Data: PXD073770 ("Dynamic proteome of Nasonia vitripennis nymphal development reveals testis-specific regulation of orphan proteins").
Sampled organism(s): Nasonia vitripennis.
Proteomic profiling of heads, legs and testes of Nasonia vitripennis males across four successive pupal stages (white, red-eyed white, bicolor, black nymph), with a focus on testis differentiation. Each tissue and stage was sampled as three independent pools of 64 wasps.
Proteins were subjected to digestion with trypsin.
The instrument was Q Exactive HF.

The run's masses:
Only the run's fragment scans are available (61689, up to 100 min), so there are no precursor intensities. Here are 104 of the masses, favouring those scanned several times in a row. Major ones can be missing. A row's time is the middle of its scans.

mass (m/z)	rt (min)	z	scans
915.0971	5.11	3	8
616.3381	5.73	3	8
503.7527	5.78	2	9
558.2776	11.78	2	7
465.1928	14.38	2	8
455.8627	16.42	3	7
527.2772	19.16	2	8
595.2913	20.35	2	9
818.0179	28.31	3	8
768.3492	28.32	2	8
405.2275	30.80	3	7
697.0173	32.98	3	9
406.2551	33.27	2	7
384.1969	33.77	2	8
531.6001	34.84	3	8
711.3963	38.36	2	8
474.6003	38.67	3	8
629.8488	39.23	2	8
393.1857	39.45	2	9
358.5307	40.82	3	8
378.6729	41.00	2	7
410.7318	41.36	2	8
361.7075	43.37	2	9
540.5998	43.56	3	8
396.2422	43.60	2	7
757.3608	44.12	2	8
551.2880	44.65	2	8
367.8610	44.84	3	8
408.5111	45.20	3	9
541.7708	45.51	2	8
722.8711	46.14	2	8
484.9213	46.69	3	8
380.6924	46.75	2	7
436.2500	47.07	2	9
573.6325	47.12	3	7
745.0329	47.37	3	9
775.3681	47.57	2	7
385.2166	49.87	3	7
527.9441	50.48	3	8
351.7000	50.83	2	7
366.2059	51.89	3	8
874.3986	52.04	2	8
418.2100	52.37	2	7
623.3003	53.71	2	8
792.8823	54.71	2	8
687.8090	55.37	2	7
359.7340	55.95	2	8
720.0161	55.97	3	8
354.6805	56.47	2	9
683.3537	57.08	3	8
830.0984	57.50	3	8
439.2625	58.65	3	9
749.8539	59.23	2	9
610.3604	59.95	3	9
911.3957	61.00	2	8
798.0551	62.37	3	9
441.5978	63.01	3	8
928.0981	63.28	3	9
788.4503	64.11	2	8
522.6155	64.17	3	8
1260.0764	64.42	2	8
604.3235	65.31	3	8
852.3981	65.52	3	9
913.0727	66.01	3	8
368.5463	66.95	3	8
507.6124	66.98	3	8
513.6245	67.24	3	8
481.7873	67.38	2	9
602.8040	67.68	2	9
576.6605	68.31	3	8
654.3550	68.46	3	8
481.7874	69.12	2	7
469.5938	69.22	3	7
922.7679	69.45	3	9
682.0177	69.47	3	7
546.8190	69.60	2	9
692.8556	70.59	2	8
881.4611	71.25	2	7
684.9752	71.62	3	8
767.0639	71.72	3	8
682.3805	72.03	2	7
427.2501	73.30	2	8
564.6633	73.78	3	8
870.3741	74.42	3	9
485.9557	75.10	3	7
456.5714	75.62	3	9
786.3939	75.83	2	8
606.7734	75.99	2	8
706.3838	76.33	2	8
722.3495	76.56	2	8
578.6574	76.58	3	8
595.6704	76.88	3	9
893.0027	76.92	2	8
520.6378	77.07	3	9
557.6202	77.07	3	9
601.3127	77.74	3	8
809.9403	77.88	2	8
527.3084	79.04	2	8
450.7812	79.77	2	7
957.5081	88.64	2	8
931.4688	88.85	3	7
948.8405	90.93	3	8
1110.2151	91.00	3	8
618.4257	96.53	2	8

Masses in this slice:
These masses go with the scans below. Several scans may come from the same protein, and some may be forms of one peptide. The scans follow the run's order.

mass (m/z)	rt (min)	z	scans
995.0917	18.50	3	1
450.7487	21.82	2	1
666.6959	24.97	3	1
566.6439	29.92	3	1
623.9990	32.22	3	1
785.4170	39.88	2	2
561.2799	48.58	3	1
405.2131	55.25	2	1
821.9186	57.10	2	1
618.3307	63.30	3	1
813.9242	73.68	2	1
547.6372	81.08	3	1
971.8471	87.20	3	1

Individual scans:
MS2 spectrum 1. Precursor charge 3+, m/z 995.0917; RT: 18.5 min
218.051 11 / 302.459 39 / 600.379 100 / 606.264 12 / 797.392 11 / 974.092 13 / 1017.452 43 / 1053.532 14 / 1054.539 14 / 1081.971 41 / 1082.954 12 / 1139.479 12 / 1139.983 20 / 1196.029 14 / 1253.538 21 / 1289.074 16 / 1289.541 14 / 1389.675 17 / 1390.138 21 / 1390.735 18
Suggested sequence: SGNM[Oxidation]ADLDEPAEGDKSNSQTSQDREER isolated at M+1
Match confidence: likely, 80%
Lower-ranked matches: SGN[Deamidated]M[Oxidation]ADLDEPAEGDKSNSQTSQDREER - long shot, 10%
The extra dalton could be deamidation or an isotope peak.
Assignments (top candidate):
y18(2+): 1017.45
y19(2+): 1081.97
y20(2+): 1139.48
y20(2+)+i: 1139.98
y21(2+): 1196.03
y22(2+): 1253.54
y23(2+): 1289.07

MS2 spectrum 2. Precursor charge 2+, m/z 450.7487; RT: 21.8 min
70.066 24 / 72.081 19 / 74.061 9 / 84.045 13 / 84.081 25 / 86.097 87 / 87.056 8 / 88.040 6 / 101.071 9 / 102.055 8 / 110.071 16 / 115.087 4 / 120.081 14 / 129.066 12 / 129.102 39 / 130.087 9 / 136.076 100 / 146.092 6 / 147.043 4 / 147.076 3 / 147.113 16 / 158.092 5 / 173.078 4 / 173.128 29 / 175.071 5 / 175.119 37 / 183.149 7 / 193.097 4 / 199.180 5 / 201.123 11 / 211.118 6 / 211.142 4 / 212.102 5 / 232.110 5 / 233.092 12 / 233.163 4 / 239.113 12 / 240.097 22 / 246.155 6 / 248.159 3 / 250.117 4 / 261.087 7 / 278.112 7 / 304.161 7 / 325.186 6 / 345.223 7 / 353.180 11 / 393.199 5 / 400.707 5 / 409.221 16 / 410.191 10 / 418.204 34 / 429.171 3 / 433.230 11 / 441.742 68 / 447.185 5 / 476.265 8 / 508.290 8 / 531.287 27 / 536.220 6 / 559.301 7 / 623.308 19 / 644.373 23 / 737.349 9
Suggested sequence: QQLINER
Match confidence: near certain, 99%
Lower-ranked matches: n/a
Assignments:
E-H2O immonium: 84.05
L/I immonium: 86.10
N immonium: 87.06
a1: 101.07
E immonium: 102.06
y1-NH3: 158.09
y1: 175.12
b2-H2O: 239.11
b2-NH3: 240.10
y2: 304.16
b3-NH3: 353.18
y3: 418.20
precursor-H2O(2+): 441.74
y4: 531.29
y5: 644.37

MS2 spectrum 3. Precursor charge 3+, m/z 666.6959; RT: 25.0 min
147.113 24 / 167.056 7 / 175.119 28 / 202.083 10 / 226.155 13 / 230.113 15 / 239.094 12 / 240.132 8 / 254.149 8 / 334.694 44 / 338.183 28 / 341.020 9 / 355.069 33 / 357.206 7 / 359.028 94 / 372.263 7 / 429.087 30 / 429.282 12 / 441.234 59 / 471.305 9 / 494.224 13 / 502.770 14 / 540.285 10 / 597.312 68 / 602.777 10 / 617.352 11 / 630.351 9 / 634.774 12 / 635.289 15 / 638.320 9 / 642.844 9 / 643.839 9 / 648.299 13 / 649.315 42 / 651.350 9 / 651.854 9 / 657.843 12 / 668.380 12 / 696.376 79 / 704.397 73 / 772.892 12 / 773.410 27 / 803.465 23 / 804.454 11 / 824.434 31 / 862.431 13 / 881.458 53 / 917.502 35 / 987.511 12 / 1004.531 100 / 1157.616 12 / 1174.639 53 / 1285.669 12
Suggested sequence: SGRAPAGVQGLSNVSSTGPKK
Match confidence: near certain, 99%
Lower-ranked matches: n/a
Assignments:
y1: 147.11
int(SN): 202.08
int(PK): 226.16
int(APA): 240.13
y3: 372.26
y4: 429.28
b10(2+): 441.23
y10(2+): 502.77
b6: 540.29
b7: 597.31
y6: 617.35
y13-H2O(2+): 642.84
y13(2+): 651.85
a8: 668.38
b8: 696.38
y7: 704.40
y8: 803.47
b9: 824.43
b19(2+): 862.43
b10: 881.46
y9: 917.50
y10-NH3: 987.51
y10: 1004.53
y12-NH3: 1157.62
y12: 1174.64
y13-NH3: 1285.67

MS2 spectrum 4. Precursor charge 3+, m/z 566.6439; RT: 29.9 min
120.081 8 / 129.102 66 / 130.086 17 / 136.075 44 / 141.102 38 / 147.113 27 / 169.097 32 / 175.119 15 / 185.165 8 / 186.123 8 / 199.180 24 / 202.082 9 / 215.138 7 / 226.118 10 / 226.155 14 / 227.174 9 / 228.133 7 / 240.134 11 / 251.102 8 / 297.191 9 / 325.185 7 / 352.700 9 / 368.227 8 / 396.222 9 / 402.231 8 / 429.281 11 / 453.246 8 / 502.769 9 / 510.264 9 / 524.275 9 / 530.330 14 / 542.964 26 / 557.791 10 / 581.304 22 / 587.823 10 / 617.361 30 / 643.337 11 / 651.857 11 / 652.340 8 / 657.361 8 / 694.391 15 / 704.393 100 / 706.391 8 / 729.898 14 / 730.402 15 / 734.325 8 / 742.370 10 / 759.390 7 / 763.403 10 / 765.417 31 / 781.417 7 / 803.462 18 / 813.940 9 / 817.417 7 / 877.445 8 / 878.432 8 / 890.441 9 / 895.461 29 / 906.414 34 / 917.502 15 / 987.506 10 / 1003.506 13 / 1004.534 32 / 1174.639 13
Compared with scan 3, this peptide measures about 300.16 Da lighter. Recurring here: that scan's y6, y7, y8, y9, y10, y10(2+), y12 and y13(2+). Shifted by that mass: scan 3's b6 to 240.13 (b3 here), b8 to 396.22 (b5 here), b10 to 581.30 (b7 here).
Suggested sequence: APAGVQGLSNVSSTGPKK
Match confidence: near certain, 99%
Lower-ranked matches: n/a
Assignments:
y1-H2O: 129.10
y1-NH3: 130.09
a2: 141.10
y1: 147.11
b2: 169.10
int(SN): 202.08
int(PAG): 226.12
int(PK): 226.16
int(VQ): 228.13
b3: 240.13
int(PAGV): 325.19
y7(2+): 352.70
a5: 368.23
b5: 396.22
y8(2+): 402.23
y4: 429.28
int(PAGVQ): 453.25
y10(2+): 502.77
int(PAGVQG): 510.26
y5: 530.33
y17(3+): 542.96
b7: 581.30
y12(2+): 587.82
y6: 617.36
y13-NH3(2+): 643.34
y13(2+): 651.86
b8: 694.39
y7: 704.39
y15(2+): 729.90
y15(2+)+i: 730.40
b9-H2O: 763.40
y16(2+): 765.42
b9: 781.42
y8: 803.46
y17(2+): 813.94
b10-H2O: 877.45
b10-NH3: 878.43
b10: 895.46
y9: 917.50
y10-NH3: 987.51
y10: 1004.53
y12: 1174.64

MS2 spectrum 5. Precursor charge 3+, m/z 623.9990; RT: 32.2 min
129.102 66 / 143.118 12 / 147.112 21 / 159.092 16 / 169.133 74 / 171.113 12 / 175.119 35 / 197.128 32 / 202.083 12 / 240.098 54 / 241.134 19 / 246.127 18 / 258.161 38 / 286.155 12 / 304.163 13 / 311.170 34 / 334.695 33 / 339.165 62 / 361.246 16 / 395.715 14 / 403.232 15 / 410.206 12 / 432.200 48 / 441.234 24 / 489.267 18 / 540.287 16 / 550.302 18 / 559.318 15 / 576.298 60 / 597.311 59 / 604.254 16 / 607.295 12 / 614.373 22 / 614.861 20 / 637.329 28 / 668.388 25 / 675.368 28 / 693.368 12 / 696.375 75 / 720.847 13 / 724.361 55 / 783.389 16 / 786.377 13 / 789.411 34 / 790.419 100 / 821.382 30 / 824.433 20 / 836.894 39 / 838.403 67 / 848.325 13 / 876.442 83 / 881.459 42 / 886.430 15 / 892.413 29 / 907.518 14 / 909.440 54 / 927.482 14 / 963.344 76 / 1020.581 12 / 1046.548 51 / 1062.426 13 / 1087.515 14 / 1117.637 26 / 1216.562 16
Compared with scan 3, the neutral mass is about 128.09 Da lighter. Shared peaks include scan 3's b6, b7, b8, b9, b10, b10(2+) and y1. Shifted by that mass: that scan's y6 to 489.27 (y5 here), y7 to 576.30 (y6 here), y8 to 675.37 (y7 here), y9 to 789.41 (y8 here), y10 to 876.44 (y9 here).
Suggested sequence: SGRAPAGVQGLSNVSSTGPK
Match confidence: near certain, 99%
Lower-ranked matches: n/a
Assignments:
y1-H2O: 129.10
y1: 147.11
b10(2+): 441.23
y5: 489.27
b6: 540.29
y6: 576.30
b7: 597.31
a8: 668.39
y7: 675.37
b8: 696.38
y8: 789.41
b9: 824.43
y9: 876.44
b10: 881.46
y11: 1046.55
Another precursor seems to contribute: WVDDEGDPC[Carbamidomethyl]R, 2+, precursor 624.75. Ions: y1 175.12, b2 286.16, y3 432.20, y5 604.25, y7 848.33, y8 963.34

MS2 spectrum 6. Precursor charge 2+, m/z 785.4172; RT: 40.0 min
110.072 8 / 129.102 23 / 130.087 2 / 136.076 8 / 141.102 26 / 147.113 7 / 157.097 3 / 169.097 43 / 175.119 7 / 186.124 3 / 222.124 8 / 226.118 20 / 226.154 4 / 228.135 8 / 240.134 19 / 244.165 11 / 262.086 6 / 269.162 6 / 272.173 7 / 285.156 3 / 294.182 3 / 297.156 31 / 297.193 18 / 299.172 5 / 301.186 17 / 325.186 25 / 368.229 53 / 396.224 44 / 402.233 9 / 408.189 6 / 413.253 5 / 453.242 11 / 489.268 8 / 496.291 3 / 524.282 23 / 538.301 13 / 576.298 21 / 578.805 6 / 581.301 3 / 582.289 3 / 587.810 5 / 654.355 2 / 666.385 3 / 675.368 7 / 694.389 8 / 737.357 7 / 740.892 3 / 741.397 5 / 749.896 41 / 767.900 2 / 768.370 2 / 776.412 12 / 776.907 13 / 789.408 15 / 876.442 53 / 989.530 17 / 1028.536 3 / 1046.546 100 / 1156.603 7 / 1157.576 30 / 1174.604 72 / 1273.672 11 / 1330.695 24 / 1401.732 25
Compared with scan 4, this peptide measures about 128.09 Da lighter. Recurring here: scan 4's b2, b3, b5, b7, b8 and y1. Moved by the same mass: scan 4's y4 to 301.19 (y3 here), y5 to 402.23 (y4 here), y6 to 489.27 (y5 here), y7 to 576.30 (y6 here), y8 to 675.37 (y7 here).
Suggested sequence: APAGVQGLSNVSSTGPK
Match confidence: near certain, 99%
Lower-ranked matches: n/a
Assignments:
y1-H2O: 129.10
y1-NH3: 130.09
a2: 141.10
y1: 147.11
int(GV): 157.10
b2: 169.10
b3-H2O: 222.12
int(PAG): 226.12
y2-H2O: 226.15
int(VQ): 228.14
b3: 240.13
y2: 244.17
a4: 269.16
int(GVQ): 285.16
b4: 297.16
int(QGL): 299.17
y3: 301.19
int(PAGV): 325.19
a5: 368.23
b5: 396.22
y4: 402.23
int(PAGVQ): 453.24
y5: 489.27
a6: 496.29
b6: 524.28
y6: 576.30
y12-H2O(2+): 578.81
b7: 581.30
y12(2+): 587.81
y7: 675.37
b8: 694.39
y16-H2O(2+): 740.89
y16(2+): 749.90
precursor-H2O(2+): 776.41
precursor-NH3(2+): 776.91
y8: 789.41
y9: 876.44
y10: 989.53
y11-H2O: 1028.54
y11: 1046.55
y12-H2O: 1156.60
y12-NH3: 1157.58
y12: 1174.60
y13: 1273.67
y14: 1330.70
y15: 1401.73

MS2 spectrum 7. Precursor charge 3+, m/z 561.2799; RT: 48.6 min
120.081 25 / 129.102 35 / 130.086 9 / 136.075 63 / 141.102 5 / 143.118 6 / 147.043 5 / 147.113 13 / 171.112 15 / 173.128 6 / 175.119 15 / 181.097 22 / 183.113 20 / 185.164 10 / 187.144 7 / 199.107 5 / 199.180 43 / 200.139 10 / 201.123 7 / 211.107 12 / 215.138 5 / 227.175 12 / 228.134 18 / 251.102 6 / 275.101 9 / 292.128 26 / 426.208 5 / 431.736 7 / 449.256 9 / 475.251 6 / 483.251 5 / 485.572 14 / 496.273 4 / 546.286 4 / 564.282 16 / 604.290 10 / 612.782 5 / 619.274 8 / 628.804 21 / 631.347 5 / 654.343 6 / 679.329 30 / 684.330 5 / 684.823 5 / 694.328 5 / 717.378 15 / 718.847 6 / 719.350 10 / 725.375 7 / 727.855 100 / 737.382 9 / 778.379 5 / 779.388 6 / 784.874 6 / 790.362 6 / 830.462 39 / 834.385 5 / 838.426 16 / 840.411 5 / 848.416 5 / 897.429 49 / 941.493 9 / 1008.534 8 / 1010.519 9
Suggested sequence: LNPTEYITSTAC[Carbamidomethyl]RR
Match confidence: near certain, 99%
Lower-ranked matches: n/a
Assignments:
Y immonium: 136.08
y1: 175.12
a2: 200.14
b2-NH3: 211.11
b2: 228.13
y7(2+): 426.21
y12(3+): 485.57
y9(2+): 564.28
y10(2+): 628.80
y11(2+): 679.33
y12-H2O(2+): 718.85
y12-NH3(2+): 719.35
y12(2+): 727.86
y13(2+): 784.87
y7-NH3: 834.39

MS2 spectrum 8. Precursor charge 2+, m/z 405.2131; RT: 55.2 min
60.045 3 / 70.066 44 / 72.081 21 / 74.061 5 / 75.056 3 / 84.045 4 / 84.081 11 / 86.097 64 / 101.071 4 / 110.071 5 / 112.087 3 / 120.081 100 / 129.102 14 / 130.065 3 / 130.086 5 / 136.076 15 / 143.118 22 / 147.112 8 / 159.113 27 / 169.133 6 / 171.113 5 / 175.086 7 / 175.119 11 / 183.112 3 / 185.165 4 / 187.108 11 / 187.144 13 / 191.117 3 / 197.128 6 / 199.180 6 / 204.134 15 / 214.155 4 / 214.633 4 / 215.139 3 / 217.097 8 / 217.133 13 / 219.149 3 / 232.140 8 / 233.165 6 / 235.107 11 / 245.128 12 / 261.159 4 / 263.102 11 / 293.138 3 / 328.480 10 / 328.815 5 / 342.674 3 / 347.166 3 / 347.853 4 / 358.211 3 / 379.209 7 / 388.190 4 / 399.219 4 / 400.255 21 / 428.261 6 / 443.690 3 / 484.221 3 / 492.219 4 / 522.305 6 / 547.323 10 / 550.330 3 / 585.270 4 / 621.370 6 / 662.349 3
Suggested sequence: FDFPVGK
Match confidence: near certain, 99%
Lower-ranked matches: n/a
Assignments:
P immonium: 70.07
V immonium: 72.08
K-NH3 immonium: 84.08
F immonium: 120.08
y1-H2O: 129.10
y1-NH3: 130.09
y1: 147.11
y2-NH3: 187.11
y2: 204.13
a2: 235.11
b2: 263.10
y4: 400.26
y5: 547.32
y6: 662.35

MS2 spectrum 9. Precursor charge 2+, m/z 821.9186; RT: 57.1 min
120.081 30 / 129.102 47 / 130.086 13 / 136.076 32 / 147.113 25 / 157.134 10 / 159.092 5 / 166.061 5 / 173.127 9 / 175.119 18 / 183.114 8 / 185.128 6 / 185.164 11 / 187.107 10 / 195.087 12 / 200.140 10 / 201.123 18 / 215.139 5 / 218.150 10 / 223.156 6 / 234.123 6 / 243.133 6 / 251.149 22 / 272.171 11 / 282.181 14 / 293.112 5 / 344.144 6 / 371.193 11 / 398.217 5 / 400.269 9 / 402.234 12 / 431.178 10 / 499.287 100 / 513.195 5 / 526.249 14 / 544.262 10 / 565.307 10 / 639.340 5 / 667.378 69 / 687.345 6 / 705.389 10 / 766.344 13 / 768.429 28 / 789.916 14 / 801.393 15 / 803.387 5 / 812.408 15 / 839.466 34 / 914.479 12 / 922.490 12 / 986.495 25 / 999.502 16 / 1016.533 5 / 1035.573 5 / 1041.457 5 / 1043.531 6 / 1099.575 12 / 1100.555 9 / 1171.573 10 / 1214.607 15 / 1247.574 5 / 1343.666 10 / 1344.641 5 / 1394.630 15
Suggested sequence: ISVEDLM[Oxidation]ATPAPPSAK
Match confidence: near certain, 99%
Lower-ranked matches: n/a
Assignments:
y1-H2O: 129.10
y1-NH3: 130.09
y1: 147.11
a2: 173.13
b2-H2O: 183.11
int(SV): 187.11
y2-H2O: 200.14
b2: 201.12
y2: 218.15
b3-H2O: 282.18
int(VED): 344.14
y4: 402.23
int(SVED): 431.18
y5: 499.29
b5-H2O: 526.25
b5: 544.26
b6-H2O: 639.34
y7: 667.38
y8: 768.43
y9: 839.47
y10: 986.50
y11: 1099.58
y12: 1214.61
y13: 1343.67

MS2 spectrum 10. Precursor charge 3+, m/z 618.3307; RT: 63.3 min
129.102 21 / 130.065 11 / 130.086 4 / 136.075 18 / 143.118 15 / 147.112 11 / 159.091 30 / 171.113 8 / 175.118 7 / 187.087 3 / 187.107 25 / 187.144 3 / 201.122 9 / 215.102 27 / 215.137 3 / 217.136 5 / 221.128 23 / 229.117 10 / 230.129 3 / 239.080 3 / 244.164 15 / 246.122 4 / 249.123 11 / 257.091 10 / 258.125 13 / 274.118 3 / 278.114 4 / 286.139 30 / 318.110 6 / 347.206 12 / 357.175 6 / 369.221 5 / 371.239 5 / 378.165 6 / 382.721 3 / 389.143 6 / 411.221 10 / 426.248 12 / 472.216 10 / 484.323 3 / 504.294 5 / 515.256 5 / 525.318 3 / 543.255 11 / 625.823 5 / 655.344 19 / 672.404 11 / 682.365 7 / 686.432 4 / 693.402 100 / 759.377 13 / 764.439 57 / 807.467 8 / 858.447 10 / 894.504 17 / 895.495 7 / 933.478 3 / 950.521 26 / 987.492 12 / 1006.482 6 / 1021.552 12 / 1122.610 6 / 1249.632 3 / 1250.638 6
Suggested sequence: KKNLSSYLN[Deamidated]NSTNLQK
Match confidence: long shot, 35%
Lower-ranked matches: KKNLSSYLNN[Deamidated]STNLQK - long shot, 25%
Assignments (top candidate):
b2(2+): 129.10
y1-NH3: 130.09
Y immonium: 136.08
y1: 147.11
b3: 371.24
b4: 484.32
b11(2+): 625.82
b11: 1250.64

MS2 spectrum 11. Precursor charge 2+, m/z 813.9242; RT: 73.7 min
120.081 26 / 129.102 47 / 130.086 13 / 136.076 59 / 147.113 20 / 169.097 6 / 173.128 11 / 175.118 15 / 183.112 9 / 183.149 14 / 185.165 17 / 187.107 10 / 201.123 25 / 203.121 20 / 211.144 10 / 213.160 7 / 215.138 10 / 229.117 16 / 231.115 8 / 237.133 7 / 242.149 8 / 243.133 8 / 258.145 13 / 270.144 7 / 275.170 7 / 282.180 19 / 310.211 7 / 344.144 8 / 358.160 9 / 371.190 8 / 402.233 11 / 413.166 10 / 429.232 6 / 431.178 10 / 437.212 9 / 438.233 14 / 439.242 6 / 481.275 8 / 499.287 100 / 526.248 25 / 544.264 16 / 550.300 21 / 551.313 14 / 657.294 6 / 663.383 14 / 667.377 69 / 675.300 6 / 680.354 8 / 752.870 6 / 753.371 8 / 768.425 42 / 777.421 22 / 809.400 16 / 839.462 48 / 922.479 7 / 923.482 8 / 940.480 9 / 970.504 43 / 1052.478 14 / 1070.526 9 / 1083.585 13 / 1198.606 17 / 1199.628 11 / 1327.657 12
Relative to scan 9, this peptide measures about 15.99 Da lighter. Shared peaks include that scan's b2, b5, y1, y4, y5, y7, y8 and y9. Shifted by that mass: scan 9's y10 to 970.50, y11 to 1083.59, y12 to 1198.61, y13 to 1327.66.
Suggested sequence: ISVEDLMATPAPPSAK
Match confidence: near certain, 99%
Lower-ranked matches: n/a
Assignments:
y1-H2O: 129.10
y1-NH3: 130.09
y1: 147.11
int(PA): 169.10
a2: 173.13
b2-H2O: 183.11
int(SV): 187.11
b2: 201.12
int(VE): 229.12
int(ATP): 270.14
b3-H2O: 282.18
int(VED): 344.14
int(EDL): 358.16
y4: 402.23
b4: 429.23
int(SVED): 431.18
y5-H2O: 481.28
y5: 499.29
b5-H2O: 526.25
b5: 544.26
y7: 667.38
y8: 768.43
y9: 839.46
y10: 970.50
y11: 1083.59
y12: 1198.61
y13: 1327.66
Another precursor seems to contribute: HVAELLNYESDDQLEELYQK, 3+, precursor 812.72. Ions: b2 237.13, y2 275.17, b4 437.21, y3 438.23, b5 550.30, b6 663.38, b7 777.42, y6 809.40

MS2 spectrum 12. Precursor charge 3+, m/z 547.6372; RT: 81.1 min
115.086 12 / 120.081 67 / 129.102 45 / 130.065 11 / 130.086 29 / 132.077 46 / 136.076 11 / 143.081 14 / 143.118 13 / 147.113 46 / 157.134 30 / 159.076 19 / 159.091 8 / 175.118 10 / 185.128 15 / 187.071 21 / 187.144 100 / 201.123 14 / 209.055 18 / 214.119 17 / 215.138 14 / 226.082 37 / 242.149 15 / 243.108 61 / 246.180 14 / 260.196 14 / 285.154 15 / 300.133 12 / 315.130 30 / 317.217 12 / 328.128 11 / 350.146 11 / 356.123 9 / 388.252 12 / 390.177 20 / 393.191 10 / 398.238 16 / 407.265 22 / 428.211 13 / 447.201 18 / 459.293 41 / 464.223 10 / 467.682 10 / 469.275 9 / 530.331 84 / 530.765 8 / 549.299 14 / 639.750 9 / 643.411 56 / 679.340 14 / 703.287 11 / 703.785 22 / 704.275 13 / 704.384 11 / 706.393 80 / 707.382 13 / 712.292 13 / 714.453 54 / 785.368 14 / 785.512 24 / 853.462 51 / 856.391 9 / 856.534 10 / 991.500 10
Suggested sequence: DAQLQSAAAAALAAAAVK
Match confidence: near certain, 99%
Lower-ranked matches: n/a
Assignments:
y1-H2O: 129.10
y1-NH3: 130.09
y1: 147.11
a2: 159.08
b2: 187.07
int(AAA): 214.12
int(AAV): 242.15
y2: 246.18
int(AAAA): 285.15
b3: 315.13
y3: 317.22
y4: 388.25
b4: 428.21
y5: 459.29
y6: 530.33
y7: 643.41
y8: 714.45
b8: 785.37
y10: 856.53

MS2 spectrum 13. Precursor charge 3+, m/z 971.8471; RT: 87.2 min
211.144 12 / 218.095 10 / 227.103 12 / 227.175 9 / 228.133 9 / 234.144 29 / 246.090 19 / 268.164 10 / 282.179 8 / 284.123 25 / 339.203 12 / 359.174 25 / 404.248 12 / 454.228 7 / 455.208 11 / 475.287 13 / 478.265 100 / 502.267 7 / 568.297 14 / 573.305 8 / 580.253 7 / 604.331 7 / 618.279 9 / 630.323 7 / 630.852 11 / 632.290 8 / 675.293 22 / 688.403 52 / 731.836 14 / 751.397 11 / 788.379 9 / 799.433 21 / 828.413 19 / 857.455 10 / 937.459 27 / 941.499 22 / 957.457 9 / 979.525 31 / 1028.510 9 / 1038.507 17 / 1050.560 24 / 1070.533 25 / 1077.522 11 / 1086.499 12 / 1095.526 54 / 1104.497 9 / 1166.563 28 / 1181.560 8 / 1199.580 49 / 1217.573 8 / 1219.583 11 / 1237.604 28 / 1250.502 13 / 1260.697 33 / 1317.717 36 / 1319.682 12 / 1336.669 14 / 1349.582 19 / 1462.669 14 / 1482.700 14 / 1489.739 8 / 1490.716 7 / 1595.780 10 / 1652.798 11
Suggested sequence: LPIEDPYLEEPEGLGPLAYQPIPFSK isolated at M+1
Match confidence: very likely, 90%
Lower-ranked matches: n/a
Assignments:
b2: 211.14
int(EP): 227.10
int(GLG): 228.13
y2: 234.14
int(LGP): 268.16
int(PLA): 282.18
int(PEG): 284.12
int(QPI): 339.20
int(PEGLG): 454.23
y4: 478.27
int(YQPI): 502.27
b5: 568.30
int(PLAYQ): 573.31
y11(2+): 630.85
int(PYLEE): 632.29
y6: 688.40
y7-NH3: 799.43
b7: 828.41
y16(2+): 857.46
b8: 941.50
y8: 979.53
y9: 1050.56
b9: 1070.53
b10-H2O: 1181.56
b10: 1199.58
y11: 1260.70
y12: 1317.72
b13: 1482.70
b14: 1595.78
b15: 1652.80

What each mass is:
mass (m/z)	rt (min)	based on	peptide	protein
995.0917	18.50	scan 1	SGNM[Oxidation]ADLDEPAEGDKSNSQTSQDREER isolated at M+1 (uncertain)	SWI/SNF complex subunit SMARCC2 (A0A7M7H7W5)
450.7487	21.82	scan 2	QQLINER	SWI/SNF complex subunit SMARCC2 (A0A7M7H7W5)
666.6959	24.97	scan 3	SGRAPAGVQGLSNVSSTGPKK	SWI/SNF complex subunit SMARCC2 (A0A7M7H7W5)
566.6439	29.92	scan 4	APAGVQGLSNVSSTGPKK	SWI/SNF complex subunit SMARCC2 (A0A7M7H7W5)
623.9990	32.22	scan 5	SGRAPAGVQGLSNVSSTGPK	SWI/SNF complex subunit SMARCC2 (A0A7M7H7W5)
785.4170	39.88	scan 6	APAGVQGLSNVSSTGPK	SWI/SNF complex subunit SMARCC2 (A0A7M7H7W5)
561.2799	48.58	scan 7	LNPTEYITSTAC[Carbamidomethyl]RR	SWI/SNF complex subunit SMARCC2 (A0A7M7H7W5)
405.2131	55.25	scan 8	FDFPVGK	SWI/SNF complex subunit SMARCC2 (A0A7M7H7W5)
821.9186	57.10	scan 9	ISVEDLM[Oxidation]ATPAPPSAK	SWI/SNF complex subunit SMARCC2 (A0A7M7H7W5)
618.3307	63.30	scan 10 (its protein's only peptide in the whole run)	KKNLSSYLN[Deamidated]NSTNLQK (only a guess)	Neurabin-1 (A0A7M7TAW8), if the peptide is right (rests on one peptide)
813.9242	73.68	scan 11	ISVEDLMATPAPPSAK	SWI/SNF complex subunit SMARCC2 (A0A7M7H7W5)
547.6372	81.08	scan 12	DAQLQSAAAAALAAAAVK	SWI/SNF complex subunit SMARCC2 (A0A7M7H7W5)
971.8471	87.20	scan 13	LPIEDPYLEEPEGLGPLAYQPIPFSK isolated at M+1	SWI/SNF complex subunit SMARCC2 (A0A7M7H7W5)

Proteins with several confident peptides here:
- Scans 1, 2, 3, 4, 5, 6, 7, 8, 9, 11, 12 and 13: 11 peptides of SWI/SNF complex subunit SMARCC2 (A0A7M7H7W5). These scans cover residues 111-117, 279-294, 313-333, 396-422, 499-512, 674-699, 921-938 and 991-997 of its 1100 residues.